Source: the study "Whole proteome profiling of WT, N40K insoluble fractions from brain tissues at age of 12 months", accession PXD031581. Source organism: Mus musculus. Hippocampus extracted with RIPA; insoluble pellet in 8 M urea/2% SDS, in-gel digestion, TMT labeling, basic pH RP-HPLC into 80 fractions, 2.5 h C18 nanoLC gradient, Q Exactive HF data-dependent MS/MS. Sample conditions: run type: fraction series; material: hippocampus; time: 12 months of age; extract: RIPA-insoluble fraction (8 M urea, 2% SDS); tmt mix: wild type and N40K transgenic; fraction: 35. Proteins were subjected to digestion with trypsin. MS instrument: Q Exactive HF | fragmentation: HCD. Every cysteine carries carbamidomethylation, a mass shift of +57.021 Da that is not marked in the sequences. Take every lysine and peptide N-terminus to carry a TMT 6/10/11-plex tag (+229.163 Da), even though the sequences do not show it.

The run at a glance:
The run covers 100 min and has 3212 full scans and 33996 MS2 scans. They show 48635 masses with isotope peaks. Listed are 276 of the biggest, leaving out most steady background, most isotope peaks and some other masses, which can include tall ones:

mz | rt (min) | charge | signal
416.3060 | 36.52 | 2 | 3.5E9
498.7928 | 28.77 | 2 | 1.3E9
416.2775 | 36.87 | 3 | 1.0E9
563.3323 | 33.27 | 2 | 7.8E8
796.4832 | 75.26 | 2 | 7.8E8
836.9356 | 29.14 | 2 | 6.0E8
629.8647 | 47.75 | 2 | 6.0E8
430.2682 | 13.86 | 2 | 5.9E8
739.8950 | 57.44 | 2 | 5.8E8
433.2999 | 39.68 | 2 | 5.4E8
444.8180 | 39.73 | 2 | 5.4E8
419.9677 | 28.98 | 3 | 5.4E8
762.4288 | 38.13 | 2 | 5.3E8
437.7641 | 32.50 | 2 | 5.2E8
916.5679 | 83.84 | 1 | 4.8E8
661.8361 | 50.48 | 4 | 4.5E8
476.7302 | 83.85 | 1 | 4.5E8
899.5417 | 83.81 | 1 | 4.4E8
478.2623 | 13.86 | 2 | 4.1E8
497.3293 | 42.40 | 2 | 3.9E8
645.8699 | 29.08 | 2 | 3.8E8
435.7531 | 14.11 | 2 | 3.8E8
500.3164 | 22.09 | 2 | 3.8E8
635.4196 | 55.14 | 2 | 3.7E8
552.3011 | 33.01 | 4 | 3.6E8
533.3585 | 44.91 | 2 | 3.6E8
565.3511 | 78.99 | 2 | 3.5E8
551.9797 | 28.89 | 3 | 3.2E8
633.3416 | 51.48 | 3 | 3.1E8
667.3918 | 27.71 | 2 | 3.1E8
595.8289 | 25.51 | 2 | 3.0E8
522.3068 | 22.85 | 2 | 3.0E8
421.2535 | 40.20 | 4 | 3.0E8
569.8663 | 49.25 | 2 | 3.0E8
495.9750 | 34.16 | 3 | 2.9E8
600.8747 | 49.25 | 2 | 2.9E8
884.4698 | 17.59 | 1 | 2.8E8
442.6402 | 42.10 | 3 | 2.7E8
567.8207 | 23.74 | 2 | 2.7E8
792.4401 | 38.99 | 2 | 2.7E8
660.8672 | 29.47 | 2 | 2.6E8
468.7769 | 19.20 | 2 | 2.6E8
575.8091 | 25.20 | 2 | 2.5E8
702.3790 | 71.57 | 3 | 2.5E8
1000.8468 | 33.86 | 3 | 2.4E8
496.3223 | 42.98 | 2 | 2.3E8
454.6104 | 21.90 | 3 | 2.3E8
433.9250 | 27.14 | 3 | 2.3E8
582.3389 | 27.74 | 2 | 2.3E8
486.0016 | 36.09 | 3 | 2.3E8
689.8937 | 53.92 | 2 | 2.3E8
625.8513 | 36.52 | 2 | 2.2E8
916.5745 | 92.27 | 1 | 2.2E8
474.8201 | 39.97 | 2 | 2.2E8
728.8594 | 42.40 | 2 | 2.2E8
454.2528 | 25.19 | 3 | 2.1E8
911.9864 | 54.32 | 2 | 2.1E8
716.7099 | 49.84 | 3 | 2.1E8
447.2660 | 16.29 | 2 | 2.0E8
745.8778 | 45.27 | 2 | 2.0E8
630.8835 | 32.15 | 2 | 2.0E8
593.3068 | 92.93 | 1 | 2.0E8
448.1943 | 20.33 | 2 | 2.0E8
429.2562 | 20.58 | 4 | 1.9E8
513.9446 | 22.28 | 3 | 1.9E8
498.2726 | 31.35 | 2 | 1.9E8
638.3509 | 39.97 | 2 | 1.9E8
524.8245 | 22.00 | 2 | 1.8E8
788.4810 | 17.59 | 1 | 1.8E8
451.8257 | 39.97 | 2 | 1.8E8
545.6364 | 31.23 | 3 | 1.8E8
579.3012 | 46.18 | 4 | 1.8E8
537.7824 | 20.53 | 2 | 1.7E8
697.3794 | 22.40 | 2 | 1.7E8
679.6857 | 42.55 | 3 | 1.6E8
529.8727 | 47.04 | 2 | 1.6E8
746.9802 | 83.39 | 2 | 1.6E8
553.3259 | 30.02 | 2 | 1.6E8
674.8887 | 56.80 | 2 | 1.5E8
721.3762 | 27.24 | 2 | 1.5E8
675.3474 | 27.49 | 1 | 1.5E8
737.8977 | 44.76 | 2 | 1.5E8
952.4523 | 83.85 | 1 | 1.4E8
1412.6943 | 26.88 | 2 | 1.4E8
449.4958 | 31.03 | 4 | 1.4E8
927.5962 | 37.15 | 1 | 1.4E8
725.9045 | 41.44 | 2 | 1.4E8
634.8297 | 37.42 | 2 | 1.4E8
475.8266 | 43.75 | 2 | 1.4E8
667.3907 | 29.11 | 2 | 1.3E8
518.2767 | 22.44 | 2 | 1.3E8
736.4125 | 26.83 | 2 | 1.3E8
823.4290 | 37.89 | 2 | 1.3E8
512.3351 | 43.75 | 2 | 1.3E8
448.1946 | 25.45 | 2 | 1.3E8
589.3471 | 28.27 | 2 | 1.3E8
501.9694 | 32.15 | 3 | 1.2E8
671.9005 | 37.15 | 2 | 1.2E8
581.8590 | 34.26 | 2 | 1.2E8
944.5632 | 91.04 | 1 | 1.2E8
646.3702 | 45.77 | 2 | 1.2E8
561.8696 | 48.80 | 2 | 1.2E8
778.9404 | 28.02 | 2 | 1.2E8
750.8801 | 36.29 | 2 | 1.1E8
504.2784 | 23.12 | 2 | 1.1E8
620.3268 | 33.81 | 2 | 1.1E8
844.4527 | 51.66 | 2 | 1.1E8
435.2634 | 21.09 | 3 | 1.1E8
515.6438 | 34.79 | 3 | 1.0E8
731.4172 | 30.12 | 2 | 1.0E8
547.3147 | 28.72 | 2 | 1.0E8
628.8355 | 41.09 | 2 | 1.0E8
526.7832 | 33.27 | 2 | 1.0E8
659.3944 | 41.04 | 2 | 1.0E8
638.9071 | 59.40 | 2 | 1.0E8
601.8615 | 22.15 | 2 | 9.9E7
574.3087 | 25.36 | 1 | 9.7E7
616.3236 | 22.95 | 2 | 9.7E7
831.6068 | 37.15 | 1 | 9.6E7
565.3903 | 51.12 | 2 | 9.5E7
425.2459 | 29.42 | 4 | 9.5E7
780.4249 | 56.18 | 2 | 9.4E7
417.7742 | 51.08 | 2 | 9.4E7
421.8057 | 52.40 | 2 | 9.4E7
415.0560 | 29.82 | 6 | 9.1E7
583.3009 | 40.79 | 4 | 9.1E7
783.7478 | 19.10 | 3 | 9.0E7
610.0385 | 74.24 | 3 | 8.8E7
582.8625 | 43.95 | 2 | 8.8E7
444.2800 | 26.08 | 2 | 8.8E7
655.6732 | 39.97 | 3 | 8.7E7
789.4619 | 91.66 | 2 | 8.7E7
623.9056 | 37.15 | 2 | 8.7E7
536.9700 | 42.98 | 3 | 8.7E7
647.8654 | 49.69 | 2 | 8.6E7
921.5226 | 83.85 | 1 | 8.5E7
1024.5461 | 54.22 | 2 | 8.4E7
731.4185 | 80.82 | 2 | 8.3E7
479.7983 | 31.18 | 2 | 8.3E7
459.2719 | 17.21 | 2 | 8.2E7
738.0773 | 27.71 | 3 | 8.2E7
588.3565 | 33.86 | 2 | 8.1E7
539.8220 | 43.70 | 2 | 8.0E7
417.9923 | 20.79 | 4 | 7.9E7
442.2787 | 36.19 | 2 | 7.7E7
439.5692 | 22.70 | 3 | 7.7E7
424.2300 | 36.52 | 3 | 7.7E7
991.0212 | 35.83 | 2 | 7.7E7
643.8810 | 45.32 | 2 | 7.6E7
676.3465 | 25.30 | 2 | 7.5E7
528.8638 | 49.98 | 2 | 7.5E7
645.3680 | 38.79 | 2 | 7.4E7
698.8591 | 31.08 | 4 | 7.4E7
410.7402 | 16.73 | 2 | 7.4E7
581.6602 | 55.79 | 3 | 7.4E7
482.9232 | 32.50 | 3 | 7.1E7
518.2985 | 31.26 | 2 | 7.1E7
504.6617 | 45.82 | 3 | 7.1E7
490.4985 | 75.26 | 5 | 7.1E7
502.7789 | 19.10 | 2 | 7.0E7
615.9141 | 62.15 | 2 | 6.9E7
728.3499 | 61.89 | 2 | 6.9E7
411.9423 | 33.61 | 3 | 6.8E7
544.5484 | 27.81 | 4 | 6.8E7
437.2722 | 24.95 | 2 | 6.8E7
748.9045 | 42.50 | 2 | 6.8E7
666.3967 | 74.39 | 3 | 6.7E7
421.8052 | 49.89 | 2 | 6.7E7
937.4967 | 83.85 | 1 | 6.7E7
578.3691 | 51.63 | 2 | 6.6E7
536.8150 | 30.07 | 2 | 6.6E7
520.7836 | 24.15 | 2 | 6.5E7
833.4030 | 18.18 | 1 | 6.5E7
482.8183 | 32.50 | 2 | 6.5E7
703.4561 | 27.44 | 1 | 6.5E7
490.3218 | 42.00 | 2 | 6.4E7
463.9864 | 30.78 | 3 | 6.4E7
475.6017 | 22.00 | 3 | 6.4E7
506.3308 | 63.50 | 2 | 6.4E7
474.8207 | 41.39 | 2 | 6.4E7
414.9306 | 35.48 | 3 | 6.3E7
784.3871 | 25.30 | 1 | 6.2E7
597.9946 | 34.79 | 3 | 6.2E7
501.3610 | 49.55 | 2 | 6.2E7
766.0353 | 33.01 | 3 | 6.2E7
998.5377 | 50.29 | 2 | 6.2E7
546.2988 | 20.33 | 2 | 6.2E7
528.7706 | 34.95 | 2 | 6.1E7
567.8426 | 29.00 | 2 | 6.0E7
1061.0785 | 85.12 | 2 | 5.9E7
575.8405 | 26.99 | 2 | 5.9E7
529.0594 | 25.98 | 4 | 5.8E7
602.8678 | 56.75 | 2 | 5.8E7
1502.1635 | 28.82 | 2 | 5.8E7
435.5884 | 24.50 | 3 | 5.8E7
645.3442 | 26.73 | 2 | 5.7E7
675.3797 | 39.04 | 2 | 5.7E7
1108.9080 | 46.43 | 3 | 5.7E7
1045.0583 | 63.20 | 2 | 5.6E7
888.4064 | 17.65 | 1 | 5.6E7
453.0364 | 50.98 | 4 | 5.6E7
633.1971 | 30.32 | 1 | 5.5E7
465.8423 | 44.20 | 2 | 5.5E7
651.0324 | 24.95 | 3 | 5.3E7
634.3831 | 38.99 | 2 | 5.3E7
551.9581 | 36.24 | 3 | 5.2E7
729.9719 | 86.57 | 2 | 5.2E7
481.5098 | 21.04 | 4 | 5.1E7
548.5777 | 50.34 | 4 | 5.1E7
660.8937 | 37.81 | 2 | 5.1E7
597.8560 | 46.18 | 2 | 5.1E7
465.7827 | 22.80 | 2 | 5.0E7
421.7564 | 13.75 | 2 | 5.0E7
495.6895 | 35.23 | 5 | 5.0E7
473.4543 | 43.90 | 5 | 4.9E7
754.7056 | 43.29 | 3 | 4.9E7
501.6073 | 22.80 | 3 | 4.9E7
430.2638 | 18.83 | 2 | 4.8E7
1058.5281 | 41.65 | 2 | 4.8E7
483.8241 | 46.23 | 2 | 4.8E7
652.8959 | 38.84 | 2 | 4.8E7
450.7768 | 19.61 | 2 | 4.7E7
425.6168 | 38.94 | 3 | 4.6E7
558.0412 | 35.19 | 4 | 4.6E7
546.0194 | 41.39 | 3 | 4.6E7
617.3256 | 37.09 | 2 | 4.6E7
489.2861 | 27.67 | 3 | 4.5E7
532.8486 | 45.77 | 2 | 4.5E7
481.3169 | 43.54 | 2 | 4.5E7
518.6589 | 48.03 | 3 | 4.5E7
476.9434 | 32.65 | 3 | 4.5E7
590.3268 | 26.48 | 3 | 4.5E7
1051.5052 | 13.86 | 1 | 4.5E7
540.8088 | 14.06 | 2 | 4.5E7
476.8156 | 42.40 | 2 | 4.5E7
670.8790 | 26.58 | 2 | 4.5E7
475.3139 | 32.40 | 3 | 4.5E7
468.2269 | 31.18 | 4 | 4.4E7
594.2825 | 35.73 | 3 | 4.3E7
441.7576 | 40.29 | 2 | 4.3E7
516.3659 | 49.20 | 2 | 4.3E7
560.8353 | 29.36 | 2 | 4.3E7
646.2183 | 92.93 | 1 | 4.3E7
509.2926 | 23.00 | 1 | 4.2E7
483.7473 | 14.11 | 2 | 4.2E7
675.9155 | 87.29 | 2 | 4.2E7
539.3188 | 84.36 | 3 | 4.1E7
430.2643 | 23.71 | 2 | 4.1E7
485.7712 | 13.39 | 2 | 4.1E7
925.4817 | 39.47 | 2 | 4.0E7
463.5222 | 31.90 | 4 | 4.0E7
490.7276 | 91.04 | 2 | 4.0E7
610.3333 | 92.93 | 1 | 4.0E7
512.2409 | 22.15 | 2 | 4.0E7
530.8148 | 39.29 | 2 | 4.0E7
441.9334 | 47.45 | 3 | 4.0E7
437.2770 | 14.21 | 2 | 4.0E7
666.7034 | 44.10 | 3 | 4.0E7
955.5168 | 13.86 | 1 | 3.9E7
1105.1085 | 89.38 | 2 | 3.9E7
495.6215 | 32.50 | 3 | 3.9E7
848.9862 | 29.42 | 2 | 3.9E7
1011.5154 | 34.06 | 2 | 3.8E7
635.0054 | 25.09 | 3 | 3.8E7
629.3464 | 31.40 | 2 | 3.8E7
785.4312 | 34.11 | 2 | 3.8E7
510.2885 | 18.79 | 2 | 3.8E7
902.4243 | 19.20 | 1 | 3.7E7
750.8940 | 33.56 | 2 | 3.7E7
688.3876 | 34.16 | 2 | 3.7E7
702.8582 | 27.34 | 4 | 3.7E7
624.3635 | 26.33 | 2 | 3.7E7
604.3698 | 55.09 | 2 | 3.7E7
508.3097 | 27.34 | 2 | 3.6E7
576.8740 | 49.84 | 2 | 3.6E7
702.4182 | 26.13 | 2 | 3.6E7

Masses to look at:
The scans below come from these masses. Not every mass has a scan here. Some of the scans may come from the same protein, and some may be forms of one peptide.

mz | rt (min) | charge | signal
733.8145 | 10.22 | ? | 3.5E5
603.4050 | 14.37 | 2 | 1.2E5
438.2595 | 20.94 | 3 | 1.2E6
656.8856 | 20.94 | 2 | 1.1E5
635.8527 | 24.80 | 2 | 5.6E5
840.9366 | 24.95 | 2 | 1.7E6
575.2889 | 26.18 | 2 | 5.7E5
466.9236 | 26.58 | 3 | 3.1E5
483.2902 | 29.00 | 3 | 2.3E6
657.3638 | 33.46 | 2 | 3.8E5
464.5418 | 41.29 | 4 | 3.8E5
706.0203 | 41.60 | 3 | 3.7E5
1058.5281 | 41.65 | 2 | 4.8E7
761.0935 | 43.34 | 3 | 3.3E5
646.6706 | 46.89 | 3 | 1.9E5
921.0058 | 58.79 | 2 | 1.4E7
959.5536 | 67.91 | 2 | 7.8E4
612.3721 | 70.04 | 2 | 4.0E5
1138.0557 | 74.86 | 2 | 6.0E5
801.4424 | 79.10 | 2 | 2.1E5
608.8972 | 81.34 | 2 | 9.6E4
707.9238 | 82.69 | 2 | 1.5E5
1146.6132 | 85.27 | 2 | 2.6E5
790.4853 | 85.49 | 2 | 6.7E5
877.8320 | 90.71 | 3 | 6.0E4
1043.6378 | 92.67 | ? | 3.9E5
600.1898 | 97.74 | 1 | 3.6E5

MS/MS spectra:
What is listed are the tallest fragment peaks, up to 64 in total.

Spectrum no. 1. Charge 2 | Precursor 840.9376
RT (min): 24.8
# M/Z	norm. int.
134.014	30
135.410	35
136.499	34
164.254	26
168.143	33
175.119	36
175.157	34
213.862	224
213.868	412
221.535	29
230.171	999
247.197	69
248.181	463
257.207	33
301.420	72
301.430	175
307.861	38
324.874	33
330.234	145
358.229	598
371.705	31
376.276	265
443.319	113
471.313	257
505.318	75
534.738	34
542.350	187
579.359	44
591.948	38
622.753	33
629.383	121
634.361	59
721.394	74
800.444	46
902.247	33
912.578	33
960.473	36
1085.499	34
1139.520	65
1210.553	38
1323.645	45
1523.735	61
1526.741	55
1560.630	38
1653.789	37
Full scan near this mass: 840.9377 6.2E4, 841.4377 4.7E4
Matched peaks:
y1	376.276
y2	505.318
y3	634.361
y4	721.394
y8	1139.520
y9	1210.553
y10	1323.645
b1	358.229
b2	471.313
b3	542.350
b4	629.383
b6	800.444
b7	960.473
a1	330.234
a2	443.319
whole tag	230.171
Leading candidate: QLASGNCSEEK (confident, 99%)
Source protein: RING finger protein 214 (Rnf214, Q8BFU3)

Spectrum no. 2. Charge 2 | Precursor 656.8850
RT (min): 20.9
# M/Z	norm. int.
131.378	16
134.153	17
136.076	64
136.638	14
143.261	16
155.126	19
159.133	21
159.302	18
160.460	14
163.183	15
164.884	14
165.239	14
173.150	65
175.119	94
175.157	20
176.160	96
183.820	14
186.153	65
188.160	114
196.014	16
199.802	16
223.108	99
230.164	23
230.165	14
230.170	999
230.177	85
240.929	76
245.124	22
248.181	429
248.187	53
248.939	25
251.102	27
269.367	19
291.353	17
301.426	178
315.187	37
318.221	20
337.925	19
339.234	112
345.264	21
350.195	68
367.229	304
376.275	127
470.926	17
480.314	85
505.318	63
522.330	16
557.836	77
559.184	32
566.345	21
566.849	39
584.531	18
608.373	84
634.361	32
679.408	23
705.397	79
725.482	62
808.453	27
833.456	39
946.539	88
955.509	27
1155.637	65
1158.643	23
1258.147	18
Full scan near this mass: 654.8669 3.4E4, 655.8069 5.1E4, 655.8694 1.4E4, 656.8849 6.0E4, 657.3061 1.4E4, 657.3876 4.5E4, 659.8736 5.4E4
Matched peaks:
y1	376.275
y2	505.318
y3	634.361
y4	705.397
y5	833.456
y6	946.539
b1	367.229
b2	480.314
b3	608.373
b4	679.408
b5	808.453
a1	339.234
whole tag	230.170
Leading candidate: HLQAEEK (confident, 99%)
Source protein: E3 ubiquitin-protein ligase TRIM35 (Trim35, Q8C006)

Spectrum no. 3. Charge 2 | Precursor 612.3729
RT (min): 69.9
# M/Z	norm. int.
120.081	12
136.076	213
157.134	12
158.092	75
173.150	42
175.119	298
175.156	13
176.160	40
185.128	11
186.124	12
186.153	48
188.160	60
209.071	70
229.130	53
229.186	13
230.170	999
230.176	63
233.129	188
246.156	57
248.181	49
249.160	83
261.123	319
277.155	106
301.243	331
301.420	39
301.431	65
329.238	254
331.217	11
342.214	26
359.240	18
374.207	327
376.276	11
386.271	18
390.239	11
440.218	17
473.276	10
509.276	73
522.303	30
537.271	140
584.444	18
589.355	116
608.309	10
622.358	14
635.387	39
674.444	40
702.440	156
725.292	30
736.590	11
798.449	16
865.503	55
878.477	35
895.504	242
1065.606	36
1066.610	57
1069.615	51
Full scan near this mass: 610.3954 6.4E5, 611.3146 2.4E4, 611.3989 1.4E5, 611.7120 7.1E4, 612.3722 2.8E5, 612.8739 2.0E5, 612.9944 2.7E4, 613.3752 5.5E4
Matched peaks:
y1	175.119
y2	246.156
y3	359.240
y4	522.303
y5	635.387
y6	798.449
y7	895.504
b1	329.238
b3	589.355
b4	702.440
b5	865.503
y1-NH3	158.092
y2-NH3	229.130
y3-NH3	342.214
y7-NH3	878.477
a1	301.243
a4	674.444
PYL internal	374.207
LYI internal	390.239
YLY internal	440.218
PYLY internal	537.271
immonium Y	136.076
whole tag	230.170
Leading candidate: VPYLYIAR (confident, 99%)
Source protein: NACHT and WD repeat domain-containing protein 2 (Nwd2, Q6P5U7)

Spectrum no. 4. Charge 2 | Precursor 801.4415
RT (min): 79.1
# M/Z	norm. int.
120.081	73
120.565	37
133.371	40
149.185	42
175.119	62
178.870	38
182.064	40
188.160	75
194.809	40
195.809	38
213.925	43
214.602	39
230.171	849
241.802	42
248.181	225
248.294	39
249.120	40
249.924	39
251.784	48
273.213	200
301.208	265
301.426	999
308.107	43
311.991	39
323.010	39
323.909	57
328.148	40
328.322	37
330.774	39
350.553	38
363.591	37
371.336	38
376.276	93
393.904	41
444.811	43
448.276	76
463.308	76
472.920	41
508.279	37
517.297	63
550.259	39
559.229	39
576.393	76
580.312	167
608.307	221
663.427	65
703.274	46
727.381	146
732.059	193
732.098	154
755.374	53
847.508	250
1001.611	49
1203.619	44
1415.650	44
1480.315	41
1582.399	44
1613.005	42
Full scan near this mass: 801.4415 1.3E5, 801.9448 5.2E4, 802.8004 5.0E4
Matched peaks:
y1	376.276
y2	463.308
y3	576.393
y4	663.427
y6	847.508
b1	301.208
b2	448.276
b3	608.307
b4	755.374
a1	273.213
a3	580.312
a4	727.381
immonium F	120.081
whole tag	230.171
Leading candidate: AFCFPSSLSK (confident, 99%)
Source protein: Zinc finger protein 729a (Zfp729a, Q4QQP3)

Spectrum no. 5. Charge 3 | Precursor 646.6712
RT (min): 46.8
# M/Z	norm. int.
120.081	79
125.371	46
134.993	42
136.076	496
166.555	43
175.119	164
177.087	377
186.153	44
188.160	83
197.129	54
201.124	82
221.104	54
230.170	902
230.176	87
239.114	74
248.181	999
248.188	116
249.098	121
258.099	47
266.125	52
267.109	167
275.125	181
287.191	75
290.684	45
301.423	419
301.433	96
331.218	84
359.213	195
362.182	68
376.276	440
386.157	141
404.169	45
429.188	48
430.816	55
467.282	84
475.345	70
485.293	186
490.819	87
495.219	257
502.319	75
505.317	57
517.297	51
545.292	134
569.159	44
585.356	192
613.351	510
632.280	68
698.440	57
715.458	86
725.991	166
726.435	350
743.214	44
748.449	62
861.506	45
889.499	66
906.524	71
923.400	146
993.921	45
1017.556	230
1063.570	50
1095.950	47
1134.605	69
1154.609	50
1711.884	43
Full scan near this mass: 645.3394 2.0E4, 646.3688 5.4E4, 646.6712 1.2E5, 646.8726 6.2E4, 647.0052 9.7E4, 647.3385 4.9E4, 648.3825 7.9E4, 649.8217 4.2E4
Matched peaks:
y2	177.087
b1	287.191
b3	485.293
b4	613.351
b5	726.435
b6	889.499
b7	1017.556
b8	1154.609
b3-H2O	467.282
a4	585.356
a5	698.440
a6	861.506
HHE-H2O internal	386.157
HHE internal	404.169
YQH internal	429.188
HELD internal	495.219
immonium Y	136.076
whole tag	230.170
Leading candidate: GPTQIYQHHELDLSA (confident, 99%)
Source protein: Leucine-rich repeat LGI family member 4 (Lgi4, Q8K1S1)

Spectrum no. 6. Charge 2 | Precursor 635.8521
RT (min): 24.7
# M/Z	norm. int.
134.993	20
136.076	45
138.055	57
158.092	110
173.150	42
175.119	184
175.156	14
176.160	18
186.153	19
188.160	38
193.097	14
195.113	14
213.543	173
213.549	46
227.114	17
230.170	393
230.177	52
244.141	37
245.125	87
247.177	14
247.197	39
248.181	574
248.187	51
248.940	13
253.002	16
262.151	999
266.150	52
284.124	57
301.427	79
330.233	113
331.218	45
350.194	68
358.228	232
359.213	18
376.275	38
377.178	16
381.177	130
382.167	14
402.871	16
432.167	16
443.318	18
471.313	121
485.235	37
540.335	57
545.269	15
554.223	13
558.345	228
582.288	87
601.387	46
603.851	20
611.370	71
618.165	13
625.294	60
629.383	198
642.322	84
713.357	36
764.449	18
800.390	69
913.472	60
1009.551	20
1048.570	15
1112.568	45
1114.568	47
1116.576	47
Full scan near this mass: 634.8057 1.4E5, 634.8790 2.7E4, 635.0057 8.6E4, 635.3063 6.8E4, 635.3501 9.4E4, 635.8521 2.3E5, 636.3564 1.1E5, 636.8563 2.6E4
Matched peaks:
y1	175.119
y2	262.151
y3	377.178
y5	545.269
y6	642.322
y7	713.357
y8	800.390
y9	913.472
b1	358.228
b2	471.313
b3	558.345
b4	629.383
b8	1009.551
y1-NH3	158.092
y2-H2O	244.141
y2-NH3	245.125
y6-NH3	625.294
b3-H2O	540.335
b4-H2O	611.370
a1	330.233
a2	443.318
a4	601.387
PP internal	195.113
APP internal	266.150
PAD internal	284.124
PPAD internal	381.177
whole tag	230.170
Leading candidate: QLSAPPADSR (confident, 99%)
Source protein: Cysteine--tRNA ligase, cytoplasmic (Cars1, Q9ER72)

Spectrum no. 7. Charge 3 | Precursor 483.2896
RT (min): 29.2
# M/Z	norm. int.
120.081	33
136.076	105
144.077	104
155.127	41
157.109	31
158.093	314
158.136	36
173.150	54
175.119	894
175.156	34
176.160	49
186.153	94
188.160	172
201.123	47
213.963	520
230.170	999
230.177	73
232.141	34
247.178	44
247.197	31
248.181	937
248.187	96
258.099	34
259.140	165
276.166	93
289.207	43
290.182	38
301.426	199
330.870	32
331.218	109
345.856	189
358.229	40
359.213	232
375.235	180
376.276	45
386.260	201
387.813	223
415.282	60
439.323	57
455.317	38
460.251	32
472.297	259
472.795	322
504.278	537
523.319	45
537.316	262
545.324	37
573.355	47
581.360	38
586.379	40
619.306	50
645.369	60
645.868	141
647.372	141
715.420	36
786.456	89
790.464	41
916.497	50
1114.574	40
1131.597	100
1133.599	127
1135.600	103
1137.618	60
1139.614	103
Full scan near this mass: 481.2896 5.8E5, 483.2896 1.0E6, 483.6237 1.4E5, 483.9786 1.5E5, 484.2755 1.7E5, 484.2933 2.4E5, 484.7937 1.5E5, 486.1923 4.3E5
Matched peaks:
y1	175.119
y2	276.166
y3	375.235
y4	504.278
y5	619.306
y7++	545.324
b1	359.213
b2	472.297
b3++	415.282
b4++	472.795
b5++	537.316
y1-H2O	157.109
y1-NH3	158.093
y2-NH3	259.140
a1	331.218
LKD internal	586.379
LKDE internal	715.420
whole tag	230.170
Leading candidate: ELKDEVTR (confident, 99%)
Source protein: Kinesin-like protein KIF1A (Kif1a, P33173)

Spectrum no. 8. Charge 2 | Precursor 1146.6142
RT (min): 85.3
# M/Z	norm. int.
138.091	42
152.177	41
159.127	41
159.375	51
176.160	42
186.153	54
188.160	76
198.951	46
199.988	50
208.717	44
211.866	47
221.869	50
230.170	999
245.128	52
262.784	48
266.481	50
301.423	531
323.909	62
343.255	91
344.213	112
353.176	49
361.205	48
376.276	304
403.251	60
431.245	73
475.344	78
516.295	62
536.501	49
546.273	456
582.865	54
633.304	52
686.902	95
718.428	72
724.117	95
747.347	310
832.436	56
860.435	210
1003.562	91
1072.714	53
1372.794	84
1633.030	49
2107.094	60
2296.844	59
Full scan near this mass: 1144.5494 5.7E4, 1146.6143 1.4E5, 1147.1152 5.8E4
Matched peaks:
y1	376.276
y2	475.344
y4	718.428
y7	1003.562
b1	344.213
b2	431.245
b3	546.273
b4	633.304
b5	747.347
b6	860.435
a2	403.251
a6	832.436
whole tag	230.170
Leading candidate: NSDSNLLSLDGLDNEVK via the M+1 peak (confident, 99%)
Source protein: Trafficking protein particle complex 8 (Trappc8, A0A286YCX6)

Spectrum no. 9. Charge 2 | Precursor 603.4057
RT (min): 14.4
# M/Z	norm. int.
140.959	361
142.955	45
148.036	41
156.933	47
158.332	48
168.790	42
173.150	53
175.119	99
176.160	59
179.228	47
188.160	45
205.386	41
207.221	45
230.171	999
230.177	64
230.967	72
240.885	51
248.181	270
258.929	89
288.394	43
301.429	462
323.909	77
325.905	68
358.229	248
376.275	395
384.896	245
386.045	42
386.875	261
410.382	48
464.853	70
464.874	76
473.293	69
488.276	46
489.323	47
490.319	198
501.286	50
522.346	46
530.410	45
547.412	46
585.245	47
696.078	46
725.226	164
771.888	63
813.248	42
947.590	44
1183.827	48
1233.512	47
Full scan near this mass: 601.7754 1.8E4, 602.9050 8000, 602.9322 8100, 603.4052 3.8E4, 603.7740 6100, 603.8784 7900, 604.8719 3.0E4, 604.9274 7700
Matched peaks: no ion series assigned
Leading candidate: unassigned

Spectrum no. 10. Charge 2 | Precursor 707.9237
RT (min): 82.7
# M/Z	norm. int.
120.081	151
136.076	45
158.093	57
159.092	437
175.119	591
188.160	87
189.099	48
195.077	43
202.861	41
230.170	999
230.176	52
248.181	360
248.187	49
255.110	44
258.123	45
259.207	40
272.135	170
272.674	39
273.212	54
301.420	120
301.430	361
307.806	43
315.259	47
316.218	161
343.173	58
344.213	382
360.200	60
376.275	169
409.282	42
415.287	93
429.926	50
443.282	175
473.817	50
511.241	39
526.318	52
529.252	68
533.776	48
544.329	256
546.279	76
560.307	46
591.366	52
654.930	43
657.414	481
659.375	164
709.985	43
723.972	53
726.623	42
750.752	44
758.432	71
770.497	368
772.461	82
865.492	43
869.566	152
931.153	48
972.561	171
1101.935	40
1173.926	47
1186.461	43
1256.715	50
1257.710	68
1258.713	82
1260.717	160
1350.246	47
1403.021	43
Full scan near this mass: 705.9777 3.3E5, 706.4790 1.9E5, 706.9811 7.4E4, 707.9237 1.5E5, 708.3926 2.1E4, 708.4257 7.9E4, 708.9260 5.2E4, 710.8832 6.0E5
Matched peaks:
y1	175.119
y3	360.200
y4	546.279
y6	758.432
y8	972.561
b1	344.213
b2	443.282
b3	544.329
b4	657.414
b5	770.497
b6	869.566
y1-NH3	158.093
y2-NH3	272.135
y3-NH3	343.173
y4-NH3	529.252
b3-H2O	526.318
a1	316.218
a2	415.287
WA internal	258.123
immonium W	159.092
whole tag	230.170
Leading candidate: NVTLLVWANR (confident, 99%)
Source protein: NACHT and WD repeat domain-containing protein 2 (Nwd2, Q6P5U7)

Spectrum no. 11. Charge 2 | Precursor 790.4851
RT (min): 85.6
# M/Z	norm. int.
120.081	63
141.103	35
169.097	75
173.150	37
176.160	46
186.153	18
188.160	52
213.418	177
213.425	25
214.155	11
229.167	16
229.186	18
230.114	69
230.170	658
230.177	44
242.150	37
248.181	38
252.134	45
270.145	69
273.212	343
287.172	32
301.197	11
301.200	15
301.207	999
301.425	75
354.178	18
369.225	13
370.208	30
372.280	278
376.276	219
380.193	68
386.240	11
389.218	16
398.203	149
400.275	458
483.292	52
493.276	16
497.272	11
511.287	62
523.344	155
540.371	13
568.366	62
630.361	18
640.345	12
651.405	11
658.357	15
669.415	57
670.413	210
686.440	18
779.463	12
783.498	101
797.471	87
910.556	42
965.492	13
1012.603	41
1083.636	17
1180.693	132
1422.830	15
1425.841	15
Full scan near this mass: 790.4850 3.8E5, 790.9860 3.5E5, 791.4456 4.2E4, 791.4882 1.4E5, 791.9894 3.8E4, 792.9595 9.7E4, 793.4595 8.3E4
Matched peaks:
y1	376.276
y2	523.344
y3	670.413
y4	783.498
y6	1012.603
y7	1083.636
y8	1180.693
b1	301.207
b2	400.275
b4	568.366
b5	669.415
b6	797.471
b7	910.556
b5-H2O	651.405
b6-H2O	779.463
a1	273.212
a2	372.280
a4	540.371
PA-CO internal	141.103
PA internal	169.097
QI-CO internal	214.155
TQ internal	230.114
QI internal	242.150
PAT-H2O internal	252.134
PAT internal	270.145
QIF internal	389.218
PATQ internal	398.203
PATQI internal	511.287
PATQIF internal	658.357
immonium F	120.081
whole tag	230.170
Leading candidate: AVPATQIFFK (confident, 99%)
Source protein: Netrin receptor UNC5A (Unc5a, Q8K1S4)

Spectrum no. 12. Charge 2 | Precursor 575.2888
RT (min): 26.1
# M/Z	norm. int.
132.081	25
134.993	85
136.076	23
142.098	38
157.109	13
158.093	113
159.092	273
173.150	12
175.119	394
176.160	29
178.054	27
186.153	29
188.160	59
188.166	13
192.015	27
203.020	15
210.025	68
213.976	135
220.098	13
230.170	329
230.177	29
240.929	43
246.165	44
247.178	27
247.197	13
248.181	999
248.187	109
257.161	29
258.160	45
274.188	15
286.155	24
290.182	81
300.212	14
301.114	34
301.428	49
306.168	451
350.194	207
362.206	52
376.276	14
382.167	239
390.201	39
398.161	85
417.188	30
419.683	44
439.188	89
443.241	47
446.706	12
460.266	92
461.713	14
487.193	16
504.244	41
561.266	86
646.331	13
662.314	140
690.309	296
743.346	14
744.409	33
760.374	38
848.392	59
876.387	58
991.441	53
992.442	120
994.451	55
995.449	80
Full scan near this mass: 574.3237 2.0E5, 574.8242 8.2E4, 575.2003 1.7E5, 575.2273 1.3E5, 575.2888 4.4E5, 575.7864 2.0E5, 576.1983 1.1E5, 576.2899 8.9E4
Matched peaks:
y1	175.119
y2	274.188
y3	460.266
y5	646.331
y6	760.374
b1	390.201
b2	504.244
b3	561.266
b4	690.309
b5	876.387
y1-H2O	157.109
y1-NH3	158.093
y2-NH3	257.161
y3-NH3	443.241
y4-H2O++	286.155
y6-NH3	743.346
a1	362.206
a4	662.314
a5	848.392
NGE internal	301.114
NGEW internal	487.193
immonium W	159.092
whole tag	230.170
Leading candidate: CNGEWVR (confident, 99%)
Source protein: Netrin receptor UNC5A (Unc5a, Q8K1S4)

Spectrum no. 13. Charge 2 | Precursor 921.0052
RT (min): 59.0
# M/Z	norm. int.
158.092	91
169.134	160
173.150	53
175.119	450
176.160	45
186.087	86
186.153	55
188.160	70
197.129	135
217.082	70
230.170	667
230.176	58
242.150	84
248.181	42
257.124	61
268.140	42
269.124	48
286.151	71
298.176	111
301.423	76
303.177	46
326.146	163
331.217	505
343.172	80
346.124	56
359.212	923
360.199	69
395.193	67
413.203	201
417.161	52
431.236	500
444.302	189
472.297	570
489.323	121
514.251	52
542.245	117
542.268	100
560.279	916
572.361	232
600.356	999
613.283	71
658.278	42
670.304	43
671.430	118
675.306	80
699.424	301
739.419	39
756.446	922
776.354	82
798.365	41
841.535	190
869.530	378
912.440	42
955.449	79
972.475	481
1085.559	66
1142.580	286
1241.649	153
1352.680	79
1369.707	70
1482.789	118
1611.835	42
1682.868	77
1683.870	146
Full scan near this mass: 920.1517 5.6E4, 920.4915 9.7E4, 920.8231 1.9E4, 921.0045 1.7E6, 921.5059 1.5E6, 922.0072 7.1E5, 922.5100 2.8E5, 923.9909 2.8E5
Matched peaks:
y1	175.119
y2	303.177
y3	360.199
y4	431.236
y5	560.279
y6	675.306
y7	776.354
y9	972.475
y10	1085.559
y11	1142.580
y12	1241.649
y13	1369.707
y14	1482.789
b1	359.212
b2	472.297
b3	600.356
b4	699.424
b5	756.446
b6	869.530
y1-NH3	158.092
y2-NH3	286.151
y3-NH3	343.172
y5-H2O	542.268
y6-NH3	658.278
y9-NH3	955.449
y13-NH3	1352.680
b5-NH3	739.419
a1	331.217
a2	444.302
a3	572.361
a4	671.430
a6	841.535
PV-CO internal	169.134
GQ internal	186.087
PV internal	197.129
TD internal	217.082
LQ internal	242.150
AGQ internal	257.124
PVT internal	298.176
TDE internal	346.124
PVTD internal	413.203
TDEA internal	417.161
PVTDE internal	542.245
PVTDEA internal	613.283
whole tag	230.170
Leading candidate: ELQVGIPVTDEAGQR (confident, 99%)
Source protein: Sideroflexin-3 (Sfxn3, Q91V61)

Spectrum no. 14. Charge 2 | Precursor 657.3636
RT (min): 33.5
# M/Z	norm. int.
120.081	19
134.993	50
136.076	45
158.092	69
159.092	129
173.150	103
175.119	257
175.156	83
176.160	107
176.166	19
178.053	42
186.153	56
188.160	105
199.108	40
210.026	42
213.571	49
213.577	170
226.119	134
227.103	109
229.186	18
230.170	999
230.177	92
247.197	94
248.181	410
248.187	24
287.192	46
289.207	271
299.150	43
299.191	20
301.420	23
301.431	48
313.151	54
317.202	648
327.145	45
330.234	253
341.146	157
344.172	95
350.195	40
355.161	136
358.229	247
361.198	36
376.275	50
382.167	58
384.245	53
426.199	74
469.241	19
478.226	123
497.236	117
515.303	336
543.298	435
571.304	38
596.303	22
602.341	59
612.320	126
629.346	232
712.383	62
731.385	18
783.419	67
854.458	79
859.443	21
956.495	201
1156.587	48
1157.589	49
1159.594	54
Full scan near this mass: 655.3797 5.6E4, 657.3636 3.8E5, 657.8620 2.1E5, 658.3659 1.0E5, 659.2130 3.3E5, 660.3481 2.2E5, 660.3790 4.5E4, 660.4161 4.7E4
Matched peaks:
y1	175.119
y2	361.198
y5	602.341
y6	731.385
y7	859.443
y8	956.495
b1	358.229
b4	712.383
b5	783.419
b6	854.458
y1-NH3	158.092
y2-NH3	344.172
a1	330.234
PQE internal	355.161
PQEA internal	426.199
PQEAA internal	497.236
PQEAAV internal	596.303
immonium W	159.092
whole tag	230.170
Leading candidate: QPQEAAVWR (confident, 99%)
Source protein: Prenylcysteine oxidase 1-like (Pcyox1l, Q8C7K6)

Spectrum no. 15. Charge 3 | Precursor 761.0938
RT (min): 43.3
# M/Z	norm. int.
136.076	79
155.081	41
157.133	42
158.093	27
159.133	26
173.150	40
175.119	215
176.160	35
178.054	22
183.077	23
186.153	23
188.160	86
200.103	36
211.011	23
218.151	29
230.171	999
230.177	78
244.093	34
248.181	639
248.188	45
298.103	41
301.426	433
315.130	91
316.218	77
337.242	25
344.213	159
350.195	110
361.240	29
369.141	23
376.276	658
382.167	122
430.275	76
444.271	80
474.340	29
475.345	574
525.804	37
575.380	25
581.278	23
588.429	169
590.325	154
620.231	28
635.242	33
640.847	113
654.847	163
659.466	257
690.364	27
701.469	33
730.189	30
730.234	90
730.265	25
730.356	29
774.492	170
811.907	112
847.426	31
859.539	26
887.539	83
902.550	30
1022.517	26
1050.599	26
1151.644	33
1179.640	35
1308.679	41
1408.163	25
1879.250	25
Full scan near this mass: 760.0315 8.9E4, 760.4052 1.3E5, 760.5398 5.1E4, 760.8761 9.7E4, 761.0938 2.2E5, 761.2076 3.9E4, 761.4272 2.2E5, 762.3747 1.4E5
Matched peaks:
y1	376.276
y2	475.345
y3	588.429
y4	659.466
y5	774.492
y6	902.550
b1	344.213
b2	701.469
b4	887.539
b4++	444.271
b5	1050.599
b5++	525.804
b6	1179.640
b6++	590.325
b7	1308.679
b7++	654.847
b8++	690.364
b10++	811.907
b11++	847.426
a1	316.218
a4	859.539
a6	1151.644
AQ internal	200.103
QD internal	244.093
AQD internal	315.130
immonium Y	136.076
whole tag	230.171
Leading candidate: NKGEYEEAQDAIVK (confident, 99%)
Source protein: DNA mismatch repair protein Msh2 (Msh2, P43247)

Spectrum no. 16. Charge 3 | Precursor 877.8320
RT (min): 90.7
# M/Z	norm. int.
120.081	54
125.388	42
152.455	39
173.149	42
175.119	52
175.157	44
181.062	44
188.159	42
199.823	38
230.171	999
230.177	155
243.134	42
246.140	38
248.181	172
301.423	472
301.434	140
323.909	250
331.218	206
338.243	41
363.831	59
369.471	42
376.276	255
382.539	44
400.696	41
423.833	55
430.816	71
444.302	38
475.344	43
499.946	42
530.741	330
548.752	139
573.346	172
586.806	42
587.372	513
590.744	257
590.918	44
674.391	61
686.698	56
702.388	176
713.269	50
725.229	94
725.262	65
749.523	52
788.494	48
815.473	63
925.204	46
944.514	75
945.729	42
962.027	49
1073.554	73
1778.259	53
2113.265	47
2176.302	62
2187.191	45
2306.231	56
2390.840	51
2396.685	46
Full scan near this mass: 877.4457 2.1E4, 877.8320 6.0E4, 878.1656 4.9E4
Matched peaks:
y1	376.276
y3	587.372
b1	331.218
b2	444.302
b3	573.346
b4	702.388
b5	815.473
b6	944.514
b7	1073.554
a4	674.391
whole tag	230.171
Leading candidate: TLEELEELGKEDSLPNK (confident, 99%)
Source protein: U3 small nucleolar RNA-associated protein 14 homolog A (Utp14a, Q640M1)

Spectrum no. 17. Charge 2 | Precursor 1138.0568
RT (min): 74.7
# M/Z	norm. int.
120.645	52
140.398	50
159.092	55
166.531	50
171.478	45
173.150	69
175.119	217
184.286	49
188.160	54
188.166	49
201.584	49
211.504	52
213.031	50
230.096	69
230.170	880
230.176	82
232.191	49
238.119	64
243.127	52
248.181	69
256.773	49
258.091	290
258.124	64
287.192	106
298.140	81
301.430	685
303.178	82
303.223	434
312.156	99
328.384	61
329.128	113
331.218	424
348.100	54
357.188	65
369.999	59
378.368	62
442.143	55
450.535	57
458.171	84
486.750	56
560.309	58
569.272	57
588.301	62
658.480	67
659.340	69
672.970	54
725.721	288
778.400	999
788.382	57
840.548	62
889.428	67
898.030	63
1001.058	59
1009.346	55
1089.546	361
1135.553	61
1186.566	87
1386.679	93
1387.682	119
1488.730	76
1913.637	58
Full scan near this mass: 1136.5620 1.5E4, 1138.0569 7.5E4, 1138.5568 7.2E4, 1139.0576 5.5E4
Matched peaks:
y1	175.119
y2	303.178
y6	778.400
y9	1089.546
y12	1386.679
b1	331.218
b3	588.301
b4	659.340
b5	788.382
b6	889.428
b9	1186.566
y3-NH3	357.188
a1	303.223
a3	560.309
PAE internal	298.140
PVD internal	312.156
PCA internal	329.128
PCAE internal	458.171
PVDWA internal	569.272
immonium W	159.092
whole tag	230.170
y12 13C	1387.682
Leading candidate: TPCAETPAEPVDWAFAQR (confident, 99%)
Source protein: Kinesin-like protein KIF1A (Kif1a, P33173)

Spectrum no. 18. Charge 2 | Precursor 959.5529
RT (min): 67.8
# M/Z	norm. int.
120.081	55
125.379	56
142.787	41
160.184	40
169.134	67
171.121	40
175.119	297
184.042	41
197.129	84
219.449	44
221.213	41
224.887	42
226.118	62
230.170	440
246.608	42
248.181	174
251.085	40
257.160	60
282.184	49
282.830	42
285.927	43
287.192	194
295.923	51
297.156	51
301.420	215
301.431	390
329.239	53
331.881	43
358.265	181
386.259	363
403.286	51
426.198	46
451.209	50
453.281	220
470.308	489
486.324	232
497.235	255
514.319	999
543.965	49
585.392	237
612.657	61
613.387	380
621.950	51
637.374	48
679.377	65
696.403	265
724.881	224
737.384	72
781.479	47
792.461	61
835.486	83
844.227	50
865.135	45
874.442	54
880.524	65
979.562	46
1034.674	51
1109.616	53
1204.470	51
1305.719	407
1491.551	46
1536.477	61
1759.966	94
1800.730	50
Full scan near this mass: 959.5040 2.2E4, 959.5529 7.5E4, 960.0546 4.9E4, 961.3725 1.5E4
Matched peaks:
y1	175.119
y4	470.308
y6	696.403
y8	880.524
y13	1305.719
b1	287.192
b2	386.259
b3	514.319
b4	613.387
b6	781.479
b10	1109.616
y2-NH3	257.160
y4-NH3	453.281
y6-NH3	679.377
y7-NH3	792.461
a2	358.265
a3	486.324
a4	585.392
VP-CO internal	169.134
VP internal	197.129
PAG internal	226.118
PAGA internal	297.156
PAGAE internal	426.198
PAGAEA internal	497.235
whole tag	230.170
Leading candidate: GVQVPAGAEAIPEPVVR (confident, 99%)
Source protein: E3 ubiquitin-protein ligase Jade-2 (Jade2, Q6ZQF7)

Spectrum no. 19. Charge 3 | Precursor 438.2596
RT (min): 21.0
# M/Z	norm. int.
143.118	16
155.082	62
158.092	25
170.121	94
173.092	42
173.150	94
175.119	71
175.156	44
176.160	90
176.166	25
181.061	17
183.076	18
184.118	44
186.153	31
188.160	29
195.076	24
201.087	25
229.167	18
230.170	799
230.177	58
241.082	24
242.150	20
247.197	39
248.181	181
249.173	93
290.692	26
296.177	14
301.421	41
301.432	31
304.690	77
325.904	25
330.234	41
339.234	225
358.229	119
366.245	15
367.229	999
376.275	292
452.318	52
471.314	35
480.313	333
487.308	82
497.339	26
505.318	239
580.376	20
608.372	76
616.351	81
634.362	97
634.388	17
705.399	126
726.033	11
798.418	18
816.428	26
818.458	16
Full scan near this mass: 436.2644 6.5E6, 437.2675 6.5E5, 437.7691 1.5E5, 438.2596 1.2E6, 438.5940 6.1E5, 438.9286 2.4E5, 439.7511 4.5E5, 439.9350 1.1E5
Same neutral mass as scan 2, at another charge and at about the same time. Shared peaks include scan 2's b1, b2, b3, y1, y2, y3 and y4.
Matched peaks:
y1	376.275
y2	505.318
y3	634.362
y4	705.399
b1	367.229
b1++	184.118
b2	480.313
b3	608.372
b3++	304.690
y2-H2O	487.308
y3-H2O	616.351
y5-NH3	816.428
b3-NH3++	296.177
a1	339.234
a2	452.318
a3	580.376
AE-CO internal	173.092
AE-H2O internal	183.076
AE internal	201.087
LQ internal	242.150
whole tag	230.170
Leading candidate: HLQAEEK (confident, 99%)
Source protein: E3 ubiquitin-protein ligase TRIM35 (Trim35, Q8C006)

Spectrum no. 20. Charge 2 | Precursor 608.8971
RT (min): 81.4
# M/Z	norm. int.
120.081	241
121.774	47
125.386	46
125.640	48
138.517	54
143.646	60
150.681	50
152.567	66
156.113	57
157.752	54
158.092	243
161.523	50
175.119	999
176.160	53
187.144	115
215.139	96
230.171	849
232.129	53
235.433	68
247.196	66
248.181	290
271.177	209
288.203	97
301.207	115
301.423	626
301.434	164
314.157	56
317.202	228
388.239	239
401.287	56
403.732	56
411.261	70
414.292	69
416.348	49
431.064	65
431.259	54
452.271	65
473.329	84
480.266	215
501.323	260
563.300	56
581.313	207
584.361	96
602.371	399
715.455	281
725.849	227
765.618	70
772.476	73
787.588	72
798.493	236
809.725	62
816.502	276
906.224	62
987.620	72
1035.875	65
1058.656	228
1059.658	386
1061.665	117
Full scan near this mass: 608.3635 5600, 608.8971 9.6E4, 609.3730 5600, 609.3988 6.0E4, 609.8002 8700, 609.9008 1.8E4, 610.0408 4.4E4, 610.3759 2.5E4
Matched peaks:
y1	175.119
y2	288.203
y3	401.287
b1	301.207
b2	388.239
b3	501.323
b4	602.371
b5	715.455
b6	816.502
y1-NH3	158.092
y2-NH3	271.177
b4-H2O	584.361
b6-H2O	798.493
a3	473.329
whole tag	230.171
Leading candidate: ASLTLTLLR (confident, 99%)
Source protein: Intercellular adhesion molecule 5 (Icam5, Q60625)

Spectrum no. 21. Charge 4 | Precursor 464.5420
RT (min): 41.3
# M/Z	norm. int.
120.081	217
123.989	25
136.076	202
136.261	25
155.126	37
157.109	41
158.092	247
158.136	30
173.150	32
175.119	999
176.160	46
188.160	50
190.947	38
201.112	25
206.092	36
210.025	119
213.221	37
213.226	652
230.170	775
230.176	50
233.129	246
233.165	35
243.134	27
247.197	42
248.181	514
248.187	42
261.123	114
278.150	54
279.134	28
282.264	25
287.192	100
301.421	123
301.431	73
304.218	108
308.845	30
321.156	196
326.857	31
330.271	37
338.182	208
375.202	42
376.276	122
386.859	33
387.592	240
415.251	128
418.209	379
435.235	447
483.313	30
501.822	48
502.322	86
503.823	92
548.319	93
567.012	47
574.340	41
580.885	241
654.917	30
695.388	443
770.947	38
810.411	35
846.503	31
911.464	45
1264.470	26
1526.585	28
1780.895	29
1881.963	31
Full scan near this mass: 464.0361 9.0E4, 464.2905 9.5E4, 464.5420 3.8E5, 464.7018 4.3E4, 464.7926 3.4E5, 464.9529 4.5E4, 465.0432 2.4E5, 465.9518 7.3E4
Matched peaks:
y1	175.119
y2	338.182
y3	435.235
y4	548.319
y5	695.388
y6	810.411
y7	911.464
b4++	580.885
b4+++	387.592
y1-H2O	157.109
y1-NH3	158.092
y2-NH3	321.156
y3-NH3	418.209
PY-CO internal	233.129
PY internal	261.123
KTD internal	574.340
immonium F	120.081
immonium Y	136.076
whole tag	230.170
Leading candidate: KKTDFIPYR (confident, 99%)
Source protein: Kinesin-like protein KIF1A (Kif1a, P33173) (or a close relative)

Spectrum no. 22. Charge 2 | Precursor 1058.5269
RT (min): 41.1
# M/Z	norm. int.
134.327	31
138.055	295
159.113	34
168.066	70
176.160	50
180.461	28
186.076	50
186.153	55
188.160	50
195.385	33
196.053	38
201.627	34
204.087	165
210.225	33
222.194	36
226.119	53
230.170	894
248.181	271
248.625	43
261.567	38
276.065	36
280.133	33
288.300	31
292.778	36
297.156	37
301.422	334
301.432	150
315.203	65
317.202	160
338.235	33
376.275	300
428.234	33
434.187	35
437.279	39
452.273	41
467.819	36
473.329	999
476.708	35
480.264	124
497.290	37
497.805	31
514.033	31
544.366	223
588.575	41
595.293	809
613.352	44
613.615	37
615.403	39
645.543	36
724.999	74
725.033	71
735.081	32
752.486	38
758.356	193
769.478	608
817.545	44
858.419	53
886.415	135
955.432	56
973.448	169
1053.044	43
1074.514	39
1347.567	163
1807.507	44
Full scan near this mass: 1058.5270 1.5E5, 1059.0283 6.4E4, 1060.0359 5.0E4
Matched peaks:
y1	376.275
y2	473.329
y3	544.366
y4	615.403
y6	769.478
b1	317.202
b2	480.264
b3	595.293
b4	758.356
b5	886.415
b6	973.448
b9	1347.567
b6-H2O	955.432
a2	452.273
a5	858.419
PGA internal	226.119
CD internal	276.065
PGAA internal	297.156
whole tag	230.170
Leading candidate: SYDYQSVCDPGAAPK (confident, 99%)
Source protein: Voltage-dependent calcium channel subunit alpha-2/delta-1 (Cacna2d1, O08532)

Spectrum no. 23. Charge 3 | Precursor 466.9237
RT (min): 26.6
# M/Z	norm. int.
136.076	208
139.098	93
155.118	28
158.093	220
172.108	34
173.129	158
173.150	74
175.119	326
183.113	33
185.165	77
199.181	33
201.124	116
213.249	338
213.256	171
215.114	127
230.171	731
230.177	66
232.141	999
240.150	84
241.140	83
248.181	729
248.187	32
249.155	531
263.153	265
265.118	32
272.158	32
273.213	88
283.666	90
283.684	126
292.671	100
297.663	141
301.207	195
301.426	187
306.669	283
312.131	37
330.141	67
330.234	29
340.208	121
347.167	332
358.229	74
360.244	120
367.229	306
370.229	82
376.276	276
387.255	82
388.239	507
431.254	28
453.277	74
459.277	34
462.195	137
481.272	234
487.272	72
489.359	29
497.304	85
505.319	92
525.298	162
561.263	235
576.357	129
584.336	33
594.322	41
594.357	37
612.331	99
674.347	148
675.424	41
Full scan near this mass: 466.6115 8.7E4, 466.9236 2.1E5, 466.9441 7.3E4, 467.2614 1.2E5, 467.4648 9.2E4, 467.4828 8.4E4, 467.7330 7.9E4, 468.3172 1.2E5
Matched peaks:
y1	175.119
y2	232.141
y3	347.167
y4	462.195
y5	561.263
y6	674.347
b1	301.207
b2	388.239
b3	525.298
b3++	263.153
b4	612.331
b4++	306.669
y1-NH3	158.093
y2-NH3	215.114
y3-NH3	330.141
b2-H2O	370.229
b4-H2O	594.322
b4-H2O++	297.663
a1	273.213
a2	360.244
a3	497.304
a4	584.336
SL-CO internal	173.129
SL-H2O internal	183.113
SL internal	201.124
SHS internal	312.131
whole tag	230.171
Leading candidate: ASHSLLVDDGR (confident, 99%)
Source protein: Genetic suppressor element 1, coiled-coil protein (Gse1, M0QWG1)

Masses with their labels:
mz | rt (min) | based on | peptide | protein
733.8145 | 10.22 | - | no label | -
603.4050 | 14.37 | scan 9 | no label | -
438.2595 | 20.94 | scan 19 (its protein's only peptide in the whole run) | HLQAEEK | Trim35 (rests on one peptide)
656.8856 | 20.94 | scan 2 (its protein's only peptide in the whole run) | HLQAEEK | Trim35 (rests on one peptide)
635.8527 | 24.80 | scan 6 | QLSAPPADSR | Cars1
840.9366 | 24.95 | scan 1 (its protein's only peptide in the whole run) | QLASGNCSEEK | Rnf214 (rests on one peptide)
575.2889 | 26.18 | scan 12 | CNGEWVR | Unc5a
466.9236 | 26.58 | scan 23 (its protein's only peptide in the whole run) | ASHSLLVDDGR | Gse1 (rests on one peptide)
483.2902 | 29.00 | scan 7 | ELKDEVTR | Kif1a
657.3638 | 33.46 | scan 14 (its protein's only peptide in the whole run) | QPQEAAVWR | Pcyox1l (rests on one peptide)
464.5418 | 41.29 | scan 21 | KKTDFIPYR | Kif1a (or a close relative)
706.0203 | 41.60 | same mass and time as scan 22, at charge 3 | SYDYQSVCDPGAAPK | Cacna2d1
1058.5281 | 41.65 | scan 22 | SYDYQSVCDPGAAPK | Cacna2d1
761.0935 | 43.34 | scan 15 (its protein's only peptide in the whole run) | NKGEYEEAQDAIVK | Msh2 (rests on one peptide)
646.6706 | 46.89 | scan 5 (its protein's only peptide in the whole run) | GPTQIYQHHELDLSA | Lgi4 (rests on one peptide)
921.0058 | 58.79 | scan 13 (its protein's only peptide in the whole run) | ELQVGIPVTDEAGQR | Sfxn3 (rests on one peptide)
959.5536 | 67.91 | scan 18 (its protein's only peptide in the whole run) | GVQVPAGAEAIPEPVVR | Jade2 (rests on one peptide)
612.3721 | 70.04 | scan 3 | VPYLYIAR | Nwd2
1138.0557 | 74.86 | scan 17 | TPCAETPAEPVDWAFAQR | Kif1a
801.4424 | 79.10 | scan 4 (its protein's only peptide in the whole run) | AFCFPSSLSK | Zfp729a (rests on one peptide)
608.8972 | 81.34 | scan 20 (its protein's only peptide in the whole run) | ASLTLTLLR | Icam5 (rests on one peptide)
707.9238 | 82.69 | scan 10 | NVTLLVWANR | Nwd2
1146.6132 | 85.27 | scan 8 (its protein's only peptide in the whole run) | NSDSNLLSLDGLDNEVK via the M+1 peak | Trappc8 (rests on one peptide)
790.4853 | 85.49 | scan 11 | AVPATQIFFK | Unc5a
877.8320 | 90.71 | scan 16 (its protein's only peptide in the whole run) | TLEELEELGKEDSLPNK | Utp14a (rests on one peptide)
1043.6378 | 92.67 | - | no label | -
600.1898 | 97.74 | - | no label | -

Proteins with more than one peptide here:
- Scans 3 and 10: 2 peptides of NACHT and WD repeat domain-containing protein 2 (Nwd2, Q6P5U7). These scans cover residues 703-710 and 726-735 of its 1742 residues.
- Scans 7, 17 and 21: 3 peptides of Kinesin-like protein KIF1A (Kif1a, P33173). These scans cover residues 299-307, 371-378 and 607-624 of its 1695 residues. 1 of the peptides could also come from a close relative.
- Scans 11 and 12: 2 peptides of Netrin receptor UNC5A (Unc5a, Q8K1S4). These scans cover residues 67-83 of its 898 residues.